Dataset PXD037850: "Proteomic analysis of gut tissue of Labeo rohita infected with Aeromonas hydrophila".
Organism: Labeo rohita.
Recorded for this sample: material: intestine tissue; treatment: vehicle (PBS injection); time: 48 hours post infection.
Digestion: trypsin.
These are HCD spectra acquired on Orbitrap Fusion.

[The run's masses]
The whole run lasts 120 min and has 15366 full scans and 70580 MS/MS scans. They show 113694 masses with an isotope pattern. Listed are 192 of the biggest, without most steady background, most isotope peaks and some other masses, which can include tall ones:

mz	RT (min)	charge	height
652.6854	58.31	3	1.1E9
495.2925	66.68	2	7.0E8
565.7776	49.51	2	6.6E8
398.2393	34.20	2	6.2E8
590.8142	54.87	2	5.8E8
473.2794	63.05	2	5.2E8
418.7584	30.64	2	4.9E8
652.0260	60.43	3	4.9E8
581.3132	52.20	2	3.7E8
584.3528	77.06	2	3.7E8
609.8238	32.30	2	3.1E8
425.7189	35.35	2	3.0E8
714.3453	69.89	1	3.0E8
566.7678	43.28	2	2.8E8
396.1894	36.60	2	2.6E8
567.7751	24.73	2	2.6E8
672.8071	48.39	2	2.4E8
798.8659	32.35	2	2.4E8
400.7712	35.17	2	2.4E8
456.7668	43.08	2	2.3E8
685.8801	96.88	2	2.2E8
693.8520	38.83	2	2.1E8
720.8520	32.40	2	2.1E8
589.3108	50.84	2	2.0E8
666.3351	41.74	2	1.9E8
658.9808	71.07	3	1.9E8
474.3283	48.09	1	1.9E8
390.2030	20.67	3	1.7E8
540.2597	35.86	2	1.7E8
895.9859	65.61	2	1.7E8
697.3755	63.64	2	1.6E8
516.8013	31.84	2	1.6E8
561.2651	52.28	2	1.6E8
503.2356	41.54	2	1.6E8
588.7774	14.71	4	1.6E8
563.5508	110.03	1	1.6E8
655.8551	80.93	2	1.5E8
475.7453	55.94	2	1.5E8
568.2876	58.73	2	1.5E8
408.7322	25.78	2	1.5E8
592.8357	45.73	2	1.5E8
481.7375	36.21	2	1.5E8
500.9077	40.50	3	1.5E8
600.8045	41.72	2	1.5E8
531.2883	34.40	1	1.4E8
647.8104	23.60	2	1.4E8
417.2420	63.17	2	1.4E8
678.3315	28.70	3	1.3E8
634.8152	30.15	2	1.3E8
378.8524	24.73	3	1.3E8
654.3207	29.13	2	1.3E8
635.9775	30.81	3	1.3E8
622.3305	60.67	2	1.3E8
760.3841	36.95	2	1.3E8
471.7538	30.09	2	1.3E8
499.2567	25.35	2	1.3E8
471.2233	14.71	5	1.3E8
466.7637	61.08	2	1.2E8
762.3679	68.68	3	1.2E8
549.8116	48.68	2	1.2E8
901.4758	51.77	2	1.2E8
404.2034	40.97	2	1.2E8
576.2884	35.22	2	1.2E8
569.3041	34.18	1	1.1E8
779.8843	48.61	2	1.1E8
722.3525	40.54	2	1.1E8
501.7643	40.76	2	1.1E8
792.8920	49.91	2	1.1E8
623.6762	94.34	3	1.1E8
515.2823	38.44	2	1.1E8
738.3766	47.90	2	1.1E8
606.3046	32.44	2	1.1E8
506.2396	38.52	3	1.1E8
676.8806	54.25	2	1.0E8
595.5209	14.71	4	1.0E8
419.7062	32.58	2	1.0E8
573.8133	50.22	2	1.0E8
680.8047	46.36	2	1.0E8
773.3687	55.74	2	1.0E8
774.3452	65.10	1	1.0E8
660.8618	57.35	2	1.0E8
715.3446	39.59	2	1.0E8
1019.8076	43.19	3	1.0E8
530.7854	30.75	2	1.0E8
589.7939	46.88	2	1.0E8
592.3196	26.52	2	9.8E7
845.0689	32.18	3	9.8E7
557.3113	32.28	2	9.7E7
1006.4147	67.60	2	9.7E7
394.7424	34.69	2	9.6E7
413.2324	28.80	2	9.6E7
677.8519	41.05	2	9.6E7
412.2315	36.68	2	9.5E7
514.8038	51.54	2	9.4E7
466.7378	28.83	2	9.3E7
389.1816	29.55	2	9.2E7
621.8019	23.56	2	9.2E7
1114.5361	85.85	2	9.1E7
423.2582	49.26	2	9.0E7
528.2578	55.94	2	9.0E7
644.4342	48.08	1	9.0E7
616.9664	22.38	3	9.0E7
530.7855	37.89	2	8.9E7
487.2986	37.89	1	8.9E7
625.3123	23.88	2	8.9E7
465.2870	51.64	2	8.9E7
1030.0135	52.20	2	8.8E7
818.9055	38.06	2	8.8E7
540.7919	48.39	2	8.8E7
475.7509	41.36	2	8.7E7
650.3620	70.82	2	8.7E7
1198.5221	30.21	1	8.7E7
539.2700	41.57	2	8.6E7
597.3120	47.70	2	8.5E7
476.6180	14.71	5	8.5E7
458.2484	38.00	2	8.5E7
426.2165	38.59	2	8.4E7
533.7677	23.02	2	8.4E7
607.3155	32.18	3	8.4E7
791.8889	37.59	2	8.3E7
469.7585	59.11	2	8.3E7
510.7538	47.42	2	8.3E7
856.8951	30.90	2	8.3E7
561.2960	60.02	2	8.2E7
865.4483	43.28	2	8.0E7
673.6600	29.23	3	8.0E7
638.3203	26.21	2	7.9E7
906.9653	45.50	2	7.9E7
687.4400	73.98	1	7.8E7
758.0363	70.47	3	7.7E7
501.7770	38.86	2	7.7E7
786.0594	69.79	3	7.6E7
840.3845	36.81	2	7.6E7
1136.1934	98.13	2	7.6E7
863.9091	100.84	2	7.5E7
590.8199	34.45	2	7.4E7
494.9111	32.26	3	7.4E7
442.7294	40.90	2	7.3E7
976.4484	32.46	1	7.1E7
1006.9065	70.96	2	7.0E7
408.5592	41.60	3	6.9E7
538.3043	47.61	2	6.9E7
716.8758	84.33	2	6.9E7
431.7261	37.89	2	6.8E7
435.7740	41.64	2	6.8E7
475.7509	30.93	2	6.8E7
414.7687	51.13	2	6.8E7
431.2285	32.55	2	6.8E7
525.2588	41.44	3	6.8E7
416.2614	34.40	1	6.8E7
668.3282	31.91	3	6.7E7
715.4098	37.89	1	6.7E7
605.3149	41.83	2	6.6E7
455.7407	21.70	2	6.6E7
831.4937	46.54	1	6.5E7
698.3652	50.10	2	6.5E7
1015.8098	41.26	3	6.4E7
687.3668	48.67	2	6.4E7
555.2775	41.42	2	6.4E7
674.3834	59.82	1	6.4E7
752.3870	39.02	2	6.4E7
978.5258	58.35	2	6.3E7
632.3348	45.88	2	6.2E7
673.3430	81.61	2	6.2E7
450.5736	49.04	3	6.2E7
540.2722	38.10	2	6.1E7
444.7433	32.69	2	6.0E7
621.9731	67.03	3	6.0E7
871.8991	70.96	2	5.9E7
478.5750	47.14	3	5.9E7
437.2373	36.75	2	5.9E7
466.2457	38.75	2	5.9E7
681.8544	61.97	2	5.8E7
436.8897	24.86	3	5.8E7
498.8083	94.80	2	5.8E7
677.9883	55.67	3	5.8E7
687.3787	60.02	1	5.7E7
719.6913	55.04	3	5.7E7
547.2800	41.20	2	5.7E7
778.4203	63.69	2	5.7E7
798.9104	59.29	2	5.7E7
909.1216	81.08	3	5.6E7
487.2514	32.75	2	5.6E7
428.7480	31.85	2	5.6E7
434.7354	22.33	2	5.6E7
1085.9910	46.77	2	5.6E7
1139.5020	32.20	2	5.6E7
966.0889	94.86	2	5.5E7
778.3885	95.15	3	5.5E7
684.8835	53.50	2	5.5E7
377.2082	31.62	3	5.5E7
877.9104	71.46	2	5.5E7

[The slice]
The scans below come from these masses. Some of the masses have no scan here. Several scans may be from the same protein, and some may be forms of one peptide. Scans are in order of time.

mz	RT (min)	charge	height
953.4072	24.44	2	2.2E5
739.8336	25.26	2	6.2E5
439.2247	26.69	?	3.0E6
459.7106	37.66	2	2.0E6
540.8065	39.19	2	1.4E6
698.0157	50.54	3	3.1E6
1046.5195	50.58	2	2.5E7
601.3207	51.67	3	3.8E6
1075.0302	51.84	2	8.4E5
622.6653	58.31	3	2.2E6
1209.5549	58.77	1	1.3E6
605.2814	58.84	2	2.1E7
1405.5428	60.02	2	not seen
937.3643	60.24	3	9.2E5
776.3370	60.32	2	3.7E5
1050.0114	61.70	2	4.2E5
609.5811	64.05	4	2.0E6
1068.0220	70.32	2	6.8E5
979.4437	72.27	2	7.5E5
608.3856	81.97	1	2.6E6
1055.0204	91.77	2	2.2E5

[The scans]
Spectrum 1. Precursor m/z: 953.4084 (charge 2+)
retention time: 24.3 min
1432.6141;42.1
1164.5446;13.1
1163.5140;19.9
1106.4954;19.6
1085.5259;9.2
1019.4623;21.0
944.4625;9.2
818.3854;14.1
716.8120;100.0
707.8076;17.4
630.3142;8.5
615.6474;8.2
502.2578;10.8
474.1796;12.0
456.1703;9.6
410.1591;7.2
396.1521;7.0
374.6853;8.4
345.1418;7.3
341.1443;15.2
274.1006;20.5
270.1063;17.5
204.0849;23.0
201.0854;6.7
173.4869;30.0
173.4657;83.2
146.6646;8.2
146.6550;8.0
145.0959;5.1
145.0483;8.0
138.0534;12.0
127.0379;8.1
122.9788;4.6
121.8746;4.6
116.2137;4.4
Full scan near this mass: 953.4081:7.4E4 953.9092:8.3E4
Labelled peaks: {"502.2578": "y6", "818.3854": "y10", "1019.4623": "y13", "1106.4954": "y14", "1163.5140": "y15", "1432.6141": "y18", "716.8120": "y18(2+)", "201.0854": "b2", "474.1796": "b5", "707.8076": "y18-H2O(2+)", "270.1063": "b3-H2O", "341.1443": "b4-H2O", "456.1703": "b5-H2O", "274.1006": "int(SAD)"}
Rank 1: EASADPGN(deam)GSGGSGSATGGSGPK (90%)
Protein: Methyl-CpG-binding protein 2 (H4Q32_007810, A0ABQ8MH50)

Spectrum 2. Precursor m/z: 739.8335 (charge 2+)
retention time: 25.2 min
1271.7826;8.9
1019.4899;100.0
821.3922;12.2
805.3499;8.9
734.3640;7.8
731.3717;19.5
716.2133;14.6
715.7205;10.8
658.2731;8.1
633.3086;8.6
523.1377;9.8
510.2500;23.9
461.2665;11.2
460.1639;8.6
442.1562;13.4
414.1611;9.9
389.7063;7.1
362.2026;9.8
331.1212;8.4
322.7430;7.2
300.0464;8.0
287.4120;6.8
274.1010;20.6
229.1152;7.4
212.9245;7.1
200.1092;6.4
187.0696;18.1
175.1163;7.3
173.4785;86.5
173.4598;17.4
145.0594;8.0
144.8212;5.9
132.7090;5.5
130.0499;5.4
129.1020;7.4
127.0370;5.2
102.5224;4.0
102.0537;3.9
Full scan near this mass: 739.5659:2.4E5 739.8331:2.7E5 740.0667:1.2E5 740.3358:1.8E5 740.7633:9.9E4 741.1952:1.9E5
Labelled peaks: {"362.2026": "y3", "461.2665": "y4", "633.3086": "y6", "734.3640": "y7", "821.3922": "y8", "1019.4899": "y10", "510.2500": "y10(2+)", "145.0594": "b2", "274.1010": "b3", "331.1212": "b4", "460.1639": "b5", "129.1020": "y1-H2O", "442.1562": "b5-H2O", "187.0696": "int(GE)", "102.0537": "Imm-E"}
Rank 1: SGEGEPTSTGDVSQK (99%)
Protein: Single-stranded DNA-binding protein, mitochondrial (H4Q32_021914, A0ABQ8MSL7)

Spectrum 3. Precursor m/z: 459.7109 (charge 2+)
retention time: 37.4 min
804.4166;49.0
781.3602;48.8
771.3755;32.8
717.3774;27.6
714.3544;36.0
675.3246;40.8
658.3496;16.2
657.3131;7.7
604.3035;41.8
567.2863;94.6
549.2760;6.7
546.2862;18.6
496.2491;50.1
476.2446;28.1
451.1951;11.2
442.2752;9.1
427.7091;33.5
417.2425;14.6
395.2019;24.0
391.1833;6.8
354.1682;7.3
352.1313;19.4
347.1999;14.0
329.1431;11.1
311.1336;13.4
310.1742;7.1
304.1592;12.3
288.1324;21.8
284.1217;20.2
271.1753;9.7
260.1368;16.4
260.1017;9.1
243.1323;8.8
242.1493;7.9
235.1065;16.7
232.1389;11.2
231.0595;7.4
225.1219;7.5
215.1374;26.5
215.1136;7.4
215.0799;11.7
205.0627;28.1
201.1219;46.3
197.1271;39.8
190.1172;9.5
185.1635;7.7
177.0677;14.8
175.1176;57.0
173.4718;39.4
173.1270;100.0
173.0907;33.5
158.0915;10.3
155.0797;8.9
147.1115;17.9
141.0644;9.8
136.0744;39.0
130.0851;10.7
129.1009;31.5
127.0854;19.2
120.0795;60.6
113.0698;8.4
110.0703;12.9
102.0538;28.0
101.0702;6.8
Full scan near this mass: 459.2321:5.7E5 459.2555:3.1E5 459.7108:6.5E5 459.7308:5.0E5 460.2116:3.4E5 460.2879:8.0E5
Labelled peaks: {"175.1176": "y1", "232.1389": "y2", "395.2019": "y3", "496.2491": "y4", "567.2863": "y5", "714.3544": "y6", "771.3755": "y7", "205.0627": "b2", "352.1313": "b3", "158.0915": "y1-NH3", "215.1136": "y2-NH3", "549.2760": "y5-H2O", "141.0644": "b2-CH4SO", "288.1324": "b3-CH4SO", "177.0677": "a2", "427.7091": "p-CH4SO(2+)", "451.1951": "p-NH3(2+)", "120.0795": "Imm-F", "136.0744": "Imm-Y"}
Rank 1: M(ox)GFATYGR (99%)
Protein: chitinase (H4Q32_025106, A0ABQ8L980)

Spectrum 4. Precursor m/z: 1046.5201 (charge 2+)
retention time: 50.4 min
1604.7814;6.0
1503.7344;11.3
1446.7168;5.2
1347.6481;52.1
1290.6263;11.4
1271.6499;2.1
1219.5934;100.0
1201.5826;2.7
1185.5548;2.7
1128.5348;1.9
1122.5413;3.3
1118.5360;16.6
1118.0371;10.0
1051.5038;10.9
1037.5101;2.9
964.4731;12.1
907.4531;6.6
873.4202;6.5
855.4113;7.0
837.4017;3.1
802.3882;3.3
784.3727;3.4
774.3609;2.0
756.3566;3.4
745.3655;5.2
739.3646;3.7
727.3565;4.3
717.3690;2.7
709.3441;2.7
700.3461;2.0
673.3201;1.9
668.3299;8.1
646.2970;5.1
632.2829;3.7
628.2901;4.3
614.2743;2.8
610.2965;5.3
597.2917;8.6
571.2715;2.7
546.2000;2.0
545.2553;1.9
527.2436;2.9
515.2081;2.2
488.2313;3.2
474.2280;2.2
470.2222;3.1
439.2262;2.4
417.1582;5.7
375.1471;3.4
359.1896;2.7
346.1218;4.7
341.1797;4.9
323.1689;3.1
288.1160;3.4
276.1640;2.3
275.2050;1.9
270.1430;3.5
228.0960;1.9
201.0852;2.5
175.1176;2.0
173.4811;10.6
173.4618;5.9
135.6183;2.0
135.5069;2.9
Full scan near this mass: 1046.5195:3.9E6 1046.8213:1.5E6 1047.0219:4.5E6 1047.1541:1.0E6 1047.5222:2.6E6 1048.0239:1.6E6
Labelled peaks: {"175.1176": "y1", "276.1640": "y2", "439.2262": "y3", "597.2917": "y5", "668.3299": "y6", "739.3646": "y7", "907.4531": "y9", "964.4731": "y10", "1051.5038": "y11", "1122.5413": "y12", "1219.5934": "y13", "610.2965": "y13(2+)", "1290.6263": "y14", "1347.6481": "y15", "1446.7168": "y16", "1503.7344": "y17", "1604.7814": "y18", "359.1896": "b4", "488.2313": "b5", "646.2970": "b7", "745.3655": "b8", "802.3882": "b9", "873.4202": "b10", "1128.5348": "b13", "1185.5548": "b14", "1201.5826": "y13-H2O", "270.1430": "b3-H2O", "341.1797": "b4-H2O", "470.2222": "b5-H2O", "571.2715": "b6-H2O", "628.2901": "b7-H2O", "727.3565": "b8-H2O", "784.3727": "b9-H2O", "855.4113": "b10-H2O", "717.3690": "a8", "1037.5101": "p-H2O(2+)", "201.0852": "int(AE)", "288.1160": "int(SAE)", "375.1471": "int(SSAE)"}
Rank 1: LSSAETGVGAPASGPAAAGTYTR (99%)
Protein: chitinase (H4Q32_025106, A0ABQ8L980)

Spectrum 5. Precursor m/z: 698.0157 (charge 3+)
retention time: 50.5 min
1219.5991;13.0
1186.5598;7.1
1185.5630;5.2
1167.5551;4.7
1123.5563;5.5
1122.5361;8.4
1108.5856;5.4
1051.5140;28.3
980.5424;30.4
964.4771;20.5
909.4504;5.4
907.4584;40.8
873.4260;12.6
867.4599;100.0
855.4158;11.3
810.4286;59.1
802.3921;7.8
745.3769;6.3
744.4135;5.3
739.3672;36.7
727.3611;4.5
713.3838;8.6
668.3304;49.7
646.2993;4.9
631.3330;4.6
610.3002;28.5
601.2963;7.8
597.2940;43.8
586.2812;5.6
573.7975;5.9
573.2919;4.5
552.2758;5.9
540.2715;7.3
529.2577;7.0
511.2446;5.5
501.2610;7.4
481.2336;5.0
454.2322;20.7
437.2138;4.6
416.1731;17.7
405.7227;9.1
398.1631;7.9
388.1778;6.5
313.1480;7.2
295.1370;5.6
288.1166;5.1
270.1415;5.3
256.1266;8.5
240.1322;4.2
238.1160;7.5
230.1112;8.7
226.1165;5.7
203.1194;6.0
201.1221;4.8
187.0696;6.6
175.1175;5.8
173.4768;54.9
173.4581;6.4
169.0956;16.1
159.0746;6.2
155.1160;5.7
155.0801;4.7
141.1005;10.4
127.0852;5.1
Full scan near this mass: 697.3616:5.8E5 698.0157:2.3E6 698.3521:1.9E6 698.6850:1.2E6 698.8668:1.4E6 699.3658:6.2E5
The same neutral mass as scan 4, in a different charge state and at about the same time. The peaks in common include that scan's y6, y7, y9, y10, y11, y12, y13 and y13(2+).
Labelled peaks: {"175.1175": "y1", "540.2715": "y4", "597.2940": "y5", "668.3304": "y6", "739.3672": "y7", "907.4584": "y9", "454.2322": "y9(2+)", "964.4771": "y10", "1051.5140": "y11", "1122.5361": "y12", "1219.5991": "y13", "610.3002": "y13(2+)", "201.1221": "b2", "646.2993": "b7", "802.3921": "b9", "873.4260": "b10", "1185.5630": "b14", "601.2963": "y13-H2O(2+)", "270.1415": "b3-H2O", "727.3611": "b8-H2O", "855.4158": "b10-H2O", "1167.5551": "b14-H2O", "127.0852": "int(GP-CO)", "141.1005": "int(AP-CO)", "155.0801": "int(GP)", "159.0746": "int(SA)", "169.0956": "int(AP)", "226.1165": "int(GAP)", "230.1112": "int(AGT)", "238.1160": "int(PAS-H2O)", "240.1322": "int(APA)", "256.1266": "int(PAS)", "288.1166": "int(SAE)", "313.1480": "int(PASG)", "481.2336": "int(PASGPA)", "1186.5598": "b14+i"}
Rank 1: LSSAETGVGAPASGPAAAGTYTR (99%)
Protein: chitinase (H4Q32_025106, A0ABQ8L980)

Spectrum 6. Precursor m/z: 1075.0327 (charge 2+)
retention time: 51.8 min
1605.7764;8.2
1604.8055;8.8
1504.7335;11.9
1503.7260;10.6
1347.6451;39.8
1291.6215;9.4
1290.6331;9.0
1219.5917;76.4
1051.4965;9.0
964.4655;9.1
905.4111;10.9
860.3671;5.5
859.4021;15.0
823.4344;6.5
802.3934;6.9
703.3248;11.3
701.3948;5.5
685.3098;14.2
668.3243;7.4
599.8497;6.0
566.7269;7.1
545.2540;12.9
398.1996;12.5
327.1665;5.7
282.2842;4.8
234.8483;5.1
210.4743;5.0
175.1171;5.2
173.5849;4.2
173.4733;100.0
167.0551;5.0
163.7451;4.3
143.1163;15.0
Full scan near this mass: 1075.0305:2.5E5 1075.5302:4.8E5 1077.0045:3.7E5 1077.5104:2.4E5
Labelled peaks: {"175.1171": "y1", "668.3243": "y6", "964.4655": "y10", "1051.4965": "y11", "1219.5917": "y13", "1290.6331": "y14", "1347.6451": "y15", "1503.7260": "y17", "1604.8055": "y18", "545.2540": "b5", "703.3248": "b7", "802.3934": "b8", "859.4021": "b9", "327.1665": "b3-H2O", "398.1996": "b4-H2O", "685.3098": "b7-H2O", "143.1163": "a1", "1504.7335": "y17+i"}
Rank 1: (cam)-LSSAETGVGAPASGPAAAGTYTR (40%)
Protein: chitinase (H4Q32_025106, A0ABQ8L980), if the peptide is right

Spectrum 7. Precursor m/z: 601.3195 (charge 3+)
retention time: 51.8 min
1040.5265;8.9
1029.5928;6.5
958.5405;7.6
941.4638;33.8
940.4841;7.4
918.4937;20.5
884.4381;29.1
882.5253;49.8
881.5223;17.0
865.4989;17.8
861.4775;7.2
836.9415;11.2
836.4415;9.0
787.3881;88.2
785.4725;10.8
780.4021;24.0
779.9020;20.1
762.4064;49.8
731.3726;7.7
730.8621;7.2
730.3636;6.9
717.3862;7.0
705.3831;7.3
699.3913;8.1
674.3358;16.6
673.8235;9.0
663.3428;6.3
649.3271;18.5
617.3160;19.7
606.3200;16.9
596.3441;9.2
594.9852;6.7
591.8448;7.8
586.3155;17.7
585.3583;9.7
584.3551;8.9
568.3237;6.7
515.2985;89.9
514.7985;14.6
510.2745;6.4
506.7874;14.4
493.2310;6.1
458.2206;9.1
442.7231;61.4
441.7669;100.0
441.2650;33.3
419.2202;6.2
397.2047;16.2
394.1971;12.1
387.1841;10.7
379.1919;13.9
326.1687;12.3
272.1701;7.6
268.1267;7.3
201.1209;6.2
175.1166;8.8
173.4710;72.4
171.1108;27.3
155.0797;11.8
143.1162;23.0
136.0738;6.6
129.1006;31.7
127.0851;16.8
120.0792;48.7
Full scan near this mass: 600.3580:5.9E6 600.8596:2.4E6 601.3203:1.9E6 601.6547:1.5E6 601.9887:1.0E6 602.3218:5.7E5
Labelled peaks: {"175.1166": "y1", "617.3160": "y10(2+)", "731.3726": "y12(2+)", "779.9020": "y13(2+)", "674.3358": "y5-NH3", "594.9852": "p-H2O(3+)", "780.4021": "y13(2+)+i"}
Rank 1: NKPDLLDNISSC(cam)IRR picked at isotope +1 (30%)

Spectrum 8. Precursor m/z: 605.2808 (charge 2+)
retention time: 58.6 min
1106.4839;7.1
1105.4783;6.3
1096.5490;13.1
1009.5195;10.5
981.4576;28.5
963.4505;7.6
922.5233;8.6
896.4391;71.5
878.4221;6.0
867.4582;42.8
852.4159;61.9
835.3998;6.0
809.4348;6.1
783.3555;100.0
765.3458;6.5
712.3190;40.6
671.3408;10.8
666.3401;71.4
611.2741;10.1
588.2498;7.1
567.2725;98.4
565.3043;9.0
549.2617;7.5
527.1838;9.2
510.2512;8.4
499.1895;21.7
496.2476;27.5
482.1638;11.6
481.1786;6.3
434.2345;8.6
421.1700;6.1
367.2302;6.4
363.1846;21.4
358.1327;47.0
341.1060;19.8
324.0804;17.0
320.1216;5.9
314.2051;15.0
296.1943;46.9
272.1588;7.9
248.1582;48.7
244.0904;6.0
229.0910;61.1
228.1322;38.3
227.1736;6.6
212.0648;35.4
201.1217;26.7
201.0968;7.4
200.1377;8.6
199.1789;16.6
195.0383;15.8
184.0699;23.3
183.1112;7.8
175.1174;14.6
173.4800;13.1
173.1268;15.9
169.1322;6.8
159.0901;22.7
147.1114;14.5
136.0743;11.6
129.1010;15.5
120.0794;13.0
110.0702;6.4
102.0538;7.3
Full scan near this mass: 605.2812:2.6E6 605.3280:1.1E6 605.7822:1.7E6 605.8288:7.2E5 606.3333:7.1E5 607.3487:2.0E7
Labelled peaks: {"147.1114": "y1", "248.1582": "y2", "363.1846": "y3", "510.2512": "y4", "567.2725": "y5", "666.3401": "y6", "852.4159": "y7", "981.4576": "y8", "229.0910": "b2", "358.1327": "b3", "129.1010": "y1-H2O", "549.2617": "y5-H2O", "963.4505": "y8-H2O", "212.0648": "b2-NH3", "341.1060": "b3-NH3", "527.1838": "b4-NH3", "201.0968": "a2", "244.0904": "int(NE)", "320.1216": "int(GFD)", "421.1700": "int(GFDT)", "102.0538": "Imm-E", "120.0794": "Imm-F", "159.0901": "Imm-W"}
Rank 1: NNEWVGFDTK (99%)
Protein: chitinase (H4Q32_025106, A0ABQ8L980)
Further peaks fit a co-eluting peptide: LSIIATDASYR, charge 2, m/z 605.33; its peaks: y1 175.1174, b2 201.1217, b3 314.2051, y4 496.2476, y5 611.2741, y6 712.3190, y7 783.3555, y8 896.4391, y9 1009.5195, y10 1096.5490

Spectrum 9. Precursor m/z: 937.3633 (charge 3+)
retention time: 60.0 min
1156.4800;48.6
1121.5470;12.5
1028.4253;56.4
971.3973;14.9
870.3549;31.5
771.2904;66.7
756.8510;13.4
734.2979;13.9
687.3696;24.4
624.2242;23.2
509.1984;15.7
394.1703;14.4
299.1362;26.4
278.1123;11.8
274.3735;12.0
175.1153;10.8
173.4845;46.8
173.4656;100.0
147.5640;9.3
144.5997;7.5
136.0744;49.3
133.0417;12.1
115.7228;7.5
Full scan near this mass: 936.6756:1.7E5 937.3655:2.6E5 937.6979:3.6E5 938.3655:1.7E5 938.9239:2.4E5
Labelled peaks: {"394.1703": "y3", "509.1984": "y4", "624.2242": "y5", "771.2904": "y6", "870.3549": "y7", "971.3973": "y8", "1028.4253": "y9", "1156.4800": "y11", "299.1362": "a2", "278.1123": "int(YN)", "133.0417": "Imm-C(cam)", "136.0744": "Imm-Y"}
Rank 1: YYNC(cam)AGGNTYENSC(cam)GAGTVFDDSC(cam)K (90%)
Protein: chitinase (H4Q32_025106, A0ABQ8L980)

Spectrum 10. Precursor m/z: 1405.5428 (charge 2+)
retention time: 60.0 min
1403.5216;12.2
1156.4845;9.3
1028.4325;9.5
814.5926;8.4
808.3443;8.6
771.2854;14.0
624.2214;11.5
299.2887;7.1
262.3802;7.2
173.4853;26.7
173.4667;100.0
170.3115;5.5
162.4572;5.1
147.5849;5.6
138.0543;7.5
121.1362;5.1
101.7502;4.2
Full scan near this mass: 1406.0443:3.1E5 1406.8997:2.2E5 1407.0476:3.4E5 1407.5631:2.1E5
The same neutral mass as scan 9, at another charge and at about the same time. The peaks in common include scan 9's y5, y6, y9 and y11.
Labelled peaks: {"624.2214": "y5", "771.2854": "y6", "1028.4325": "y9", "1156.4845": "y11"}
Rank 1: YYNC(cam)AGGNTYENSC(cam)GAGTVFDDSC(cam)K (60%)
Protein: chitinase (H4Q32_025106, A0ABQ8L980), if the peptide is right

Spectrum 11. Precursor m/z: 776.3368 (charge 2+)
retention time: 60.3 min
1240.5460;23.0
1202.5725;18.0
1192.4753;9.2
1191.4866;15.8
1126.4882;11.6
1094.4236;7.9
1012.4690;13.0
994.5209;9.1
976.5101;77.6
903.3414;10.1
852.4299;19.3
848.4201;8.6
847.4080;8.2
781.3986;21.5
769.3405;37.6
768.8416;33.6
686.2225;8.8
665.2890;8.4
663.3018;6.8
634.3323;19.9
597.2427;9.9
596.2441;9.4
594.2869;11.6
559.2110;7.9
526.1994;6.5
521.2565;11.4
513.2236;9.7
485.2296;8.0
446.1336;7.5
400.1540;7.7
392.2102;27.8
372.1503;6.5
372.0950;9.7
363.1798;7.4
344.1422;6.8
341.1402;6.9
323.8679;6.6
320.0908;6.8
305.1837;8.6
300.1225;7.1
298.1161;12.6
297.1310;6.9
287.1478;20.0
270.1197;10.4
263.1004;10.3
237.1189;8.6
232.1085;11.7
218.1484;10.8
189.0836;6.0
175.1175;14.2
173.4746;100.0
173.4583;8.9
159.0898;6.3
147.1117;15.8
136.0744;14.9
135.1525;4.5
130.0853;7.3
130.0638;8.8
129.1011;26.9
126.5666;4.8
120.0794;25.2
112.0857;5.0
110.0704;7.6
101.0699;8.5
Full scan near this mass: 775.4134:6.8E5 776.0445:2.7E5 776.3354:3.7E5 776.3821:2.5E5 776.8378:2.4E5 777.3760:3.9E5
Labelled peaks: nothing assigned
Rank 1: unassigned

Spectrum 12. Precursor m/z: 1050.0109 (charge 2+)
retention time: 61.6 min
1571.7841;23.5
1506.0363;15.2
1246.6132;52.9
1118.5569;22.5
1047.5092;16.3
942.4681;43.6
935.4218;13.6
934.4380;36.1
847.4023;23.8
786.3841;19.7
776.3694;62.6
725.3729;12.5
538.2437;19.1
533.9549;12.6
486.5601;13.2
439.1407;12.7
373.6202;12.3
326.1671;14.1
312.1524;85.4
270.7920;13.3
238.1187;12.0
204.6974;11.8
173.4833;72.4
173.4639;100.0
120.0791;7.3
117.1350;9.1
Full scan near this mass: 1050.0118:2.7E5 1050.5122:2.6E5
Labelled peaks: {"776.3694": "y8", "847.4023": "y9", "934.4380": "y10", "1118.5569": "y12", "1246.6132": "y14", "1571.7841": "y17", "786.3841": "y17(2+)", "312.1524": "int(PVD)", "326.1671": "int(EPV)", "538.2437": "int(PVDPE)"}
Rank 1: SEPVDPEVGAALSAPESSASAK (90%)
Protein: Methyl-CpG-binding protein 2 (H4Q32_007810, A0ABQ8MH50)

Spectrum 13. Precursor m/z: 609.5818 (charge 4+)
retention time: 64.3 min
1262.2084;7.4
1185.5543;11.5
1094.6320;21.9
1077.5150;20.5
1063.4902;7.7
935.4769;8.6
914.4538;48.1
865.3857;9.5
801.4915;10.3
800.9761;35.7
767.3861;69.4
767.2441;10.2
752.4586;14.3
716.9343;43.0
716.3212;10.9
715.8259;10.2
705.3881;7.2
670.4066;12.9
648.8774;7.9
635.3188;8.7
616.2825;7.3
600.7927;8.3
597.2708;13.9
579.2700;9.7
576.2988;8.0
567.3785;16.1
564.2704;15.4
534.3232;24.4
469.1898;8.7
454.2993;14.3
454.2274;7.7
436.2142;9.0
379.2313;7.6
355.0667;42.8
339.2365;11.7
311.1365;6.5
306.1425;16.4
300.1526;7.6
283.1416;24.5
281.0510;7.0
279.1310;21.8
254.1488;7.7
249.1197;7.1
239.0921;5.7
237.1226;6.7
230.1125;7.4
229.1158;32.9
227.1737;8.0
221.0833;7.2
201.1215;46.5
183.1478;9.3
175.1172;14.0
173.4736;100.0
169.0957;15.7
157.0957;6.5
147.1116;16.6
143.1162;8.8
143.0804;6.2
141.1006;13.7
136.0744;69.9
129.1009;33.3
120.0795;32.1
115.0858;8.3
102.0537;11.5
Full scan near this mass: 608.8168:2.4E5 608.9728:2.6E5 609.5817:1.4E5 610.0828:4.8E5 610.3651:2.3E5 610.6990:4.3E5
Labelled peaks: nothing assigned
Rank 1: unidentified

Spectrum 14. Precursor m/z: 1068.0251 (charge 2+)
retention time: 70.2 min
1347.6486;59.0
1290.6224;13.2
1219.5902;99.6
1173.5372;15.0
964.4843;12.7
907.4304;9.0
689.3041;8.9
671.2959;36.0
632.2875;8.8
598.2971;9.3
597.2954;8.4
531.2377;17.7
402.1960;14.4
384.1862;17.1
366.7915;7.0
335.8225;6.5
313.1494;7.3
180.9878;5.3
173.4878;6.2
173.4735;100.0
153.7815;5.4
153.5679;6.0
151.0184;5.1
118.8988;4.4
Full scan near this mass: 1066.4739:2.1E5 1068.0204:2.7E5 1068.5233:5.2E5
Labelled peaks: {"597.2954": "y5", "964.4843": "y10", "1219.5902": "y13", "1290.6224": "y14", "1347.6486": "y15", "402.1960": "b4", "531.2377": "b5", "632.2875": "b6", "689.3041": "b7", "313.1494": "b3-H2O", "384.1862": "b4-H2O", "671.2959": "b7-H2O"}
Rank 1: (carb)-LSSAETGVGAPASGPAAAGTYTR (40%)
Protein: chitinase (H4Q32_025106, A0ABQ8L980), if the peptide is right

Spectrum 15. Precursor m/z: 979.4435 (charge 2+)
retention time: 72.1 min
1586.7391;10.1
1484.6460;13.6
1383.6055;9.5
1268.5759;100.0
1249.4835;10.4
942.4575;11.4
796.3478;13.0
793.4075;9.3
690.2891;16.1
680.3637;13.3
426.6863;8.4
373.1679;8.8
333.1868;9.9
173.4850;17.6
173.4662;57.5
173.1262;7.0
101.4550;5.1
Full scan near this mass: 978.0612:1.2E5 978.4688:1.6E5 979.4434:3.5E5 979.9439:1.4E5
Labelled peaks: {"333.1868": "y3", "680.3637": "y6", "942.4575": "y8", "1268.5759": "y11", "1383.6055": "y12", "1484.6460": "y13", "373.1679": "b4", "690.2891": "b7"}
Rank 1: VGDTTTDPNDFDFTVTGR (90%)
Protein: Methyl-CpG-binding protein 2 (H4Q32_007810, A0ABQ8MH50)

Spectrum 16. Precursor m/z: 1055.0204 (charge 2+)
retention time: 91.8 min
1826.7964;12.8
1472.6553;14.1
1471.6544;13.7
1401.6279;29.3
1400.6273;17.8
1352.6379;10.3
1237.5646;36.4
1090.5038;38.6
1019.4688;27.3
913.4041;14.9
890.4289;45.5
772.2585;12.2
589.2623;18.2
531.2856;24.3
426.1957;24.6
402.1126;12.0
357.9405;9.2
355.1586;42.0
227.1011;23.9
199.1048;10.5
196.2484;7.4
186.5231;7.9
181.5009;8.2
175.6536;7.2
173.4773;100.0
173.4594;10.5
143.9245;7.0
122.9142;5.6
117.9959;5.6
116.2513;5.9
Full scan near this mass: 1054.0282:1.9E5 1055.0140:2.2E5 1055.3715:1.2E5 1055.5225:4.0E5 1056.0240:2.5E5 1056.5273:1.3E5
Labelled peaks: {"531.2856": "y5", "890.4289": "y8", "1019.4688": "y9", "1090.5038": "y10", "1237.5646": "y11", "1400.6273": "y12", "1471.6544": "y13", "913.4041": "y16(2+)", "355.1586": "int(PEQ)", "426.1957": "int(PEQA)", "1401.6279": "y12+i", "1472.6553": "y13+i"}
Rank 1: VAIPEQAYFAEPFDGALDR (90%)
Protein: Calmegin (H4Q32_030339, A0ABQ8M424)

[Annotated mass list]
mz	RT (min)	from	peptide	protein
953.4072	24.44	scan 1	EASADPGN(deam)GSGGSGSATGGSGPK	Methyl-CpG-binding protein 2 (A0ABQ8MH50)
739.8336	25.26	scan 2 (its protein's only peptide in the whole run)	SGEGEPTSTGDVSQK	Single-stranded DNA-binding protein, mitochondrial (A0ABQ8MSL7) (rests on one peptide)
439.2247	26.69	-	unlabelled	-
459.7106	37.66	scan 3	M(ox)GFATYGR	chitinase (A0ABQ8L980)
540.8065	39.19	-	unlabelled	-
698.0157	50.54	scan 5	LSSAETGVGAPASGPAAAGTYTR	chitinase (A0ABQ8L980)
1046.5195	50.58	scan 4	LSSAETGVGAPASGPAAAGTYTR	chitinase (A0ABQ8L980)
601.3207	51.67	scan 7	NKPDLLDNISSC(cam)IRR picked at isotope +1 (only a guess)	-
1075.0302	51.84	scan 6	(cam)-LSSAETGVGAPASGPAAAGTYTR (only a guess)	chitinase (A0ABQ8L980), if the peptide is right
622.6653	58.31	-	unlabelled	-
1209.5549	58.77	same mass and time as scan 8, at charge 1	NNEWVGFDTK	chitinase (A0ABQ8L980)
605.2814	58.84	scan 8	NNEWVGFDTK	chitinase (A0ABQ8L980)
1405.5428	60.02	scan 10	YYNC(cam)AGGNTYENSC(cam)GAGTVFDDSC(cam)K (uncertain)	chitinase (A0ABQ8L980), if the peptide is right
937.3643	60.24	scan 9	YYNC(cam)AGGNTYENSC(cam)GAGTVFDDSC(cam)K	chitinase (A0ABQ8L980)
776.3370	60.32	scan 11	unlabelled	-
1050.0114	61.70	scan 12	SEPVDPEVGAALSAPESSASAK	Methyl-CpG-binding protein 2 (A0ABQ8MH50)
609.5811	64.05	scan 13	unlabelled	-
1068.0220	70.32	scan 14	(carb)-LSSAETGVGAPASGPAAAGTYTR (only a guess)	chitinase (A0ABQ8L980), if the peptide is right
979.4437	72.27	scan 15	VGDTTTDPNDFDFTVTGR	Methyl-CpG-binding protein 2 (A0ABQ8MH50)
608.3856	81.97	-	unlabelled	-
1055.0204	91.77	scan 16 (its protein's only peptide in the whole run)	VAIPEQAYFAEPFDGALDR	Calmegin (A0ABQ8M424) (rests on one peptide)

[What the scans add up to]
- Scans 1, 12 and 15: 3 peptides of Methyl-CpG-binding protein 2 (H4Q32_007810, A0ABQ8MH50). These scans cover residues 75-96, 159-176 and 382-404 of its 542 residues.
- Scans 3, 4, 5, 8 and 9: 4 peptides of chitinase (H4Q32_025106, A0ABQ8L980). These scans cover residues 262-269, 273-295, 328-337 and 440-464 of its 473 residues. Scans 6, 10 and 14 may belong here too.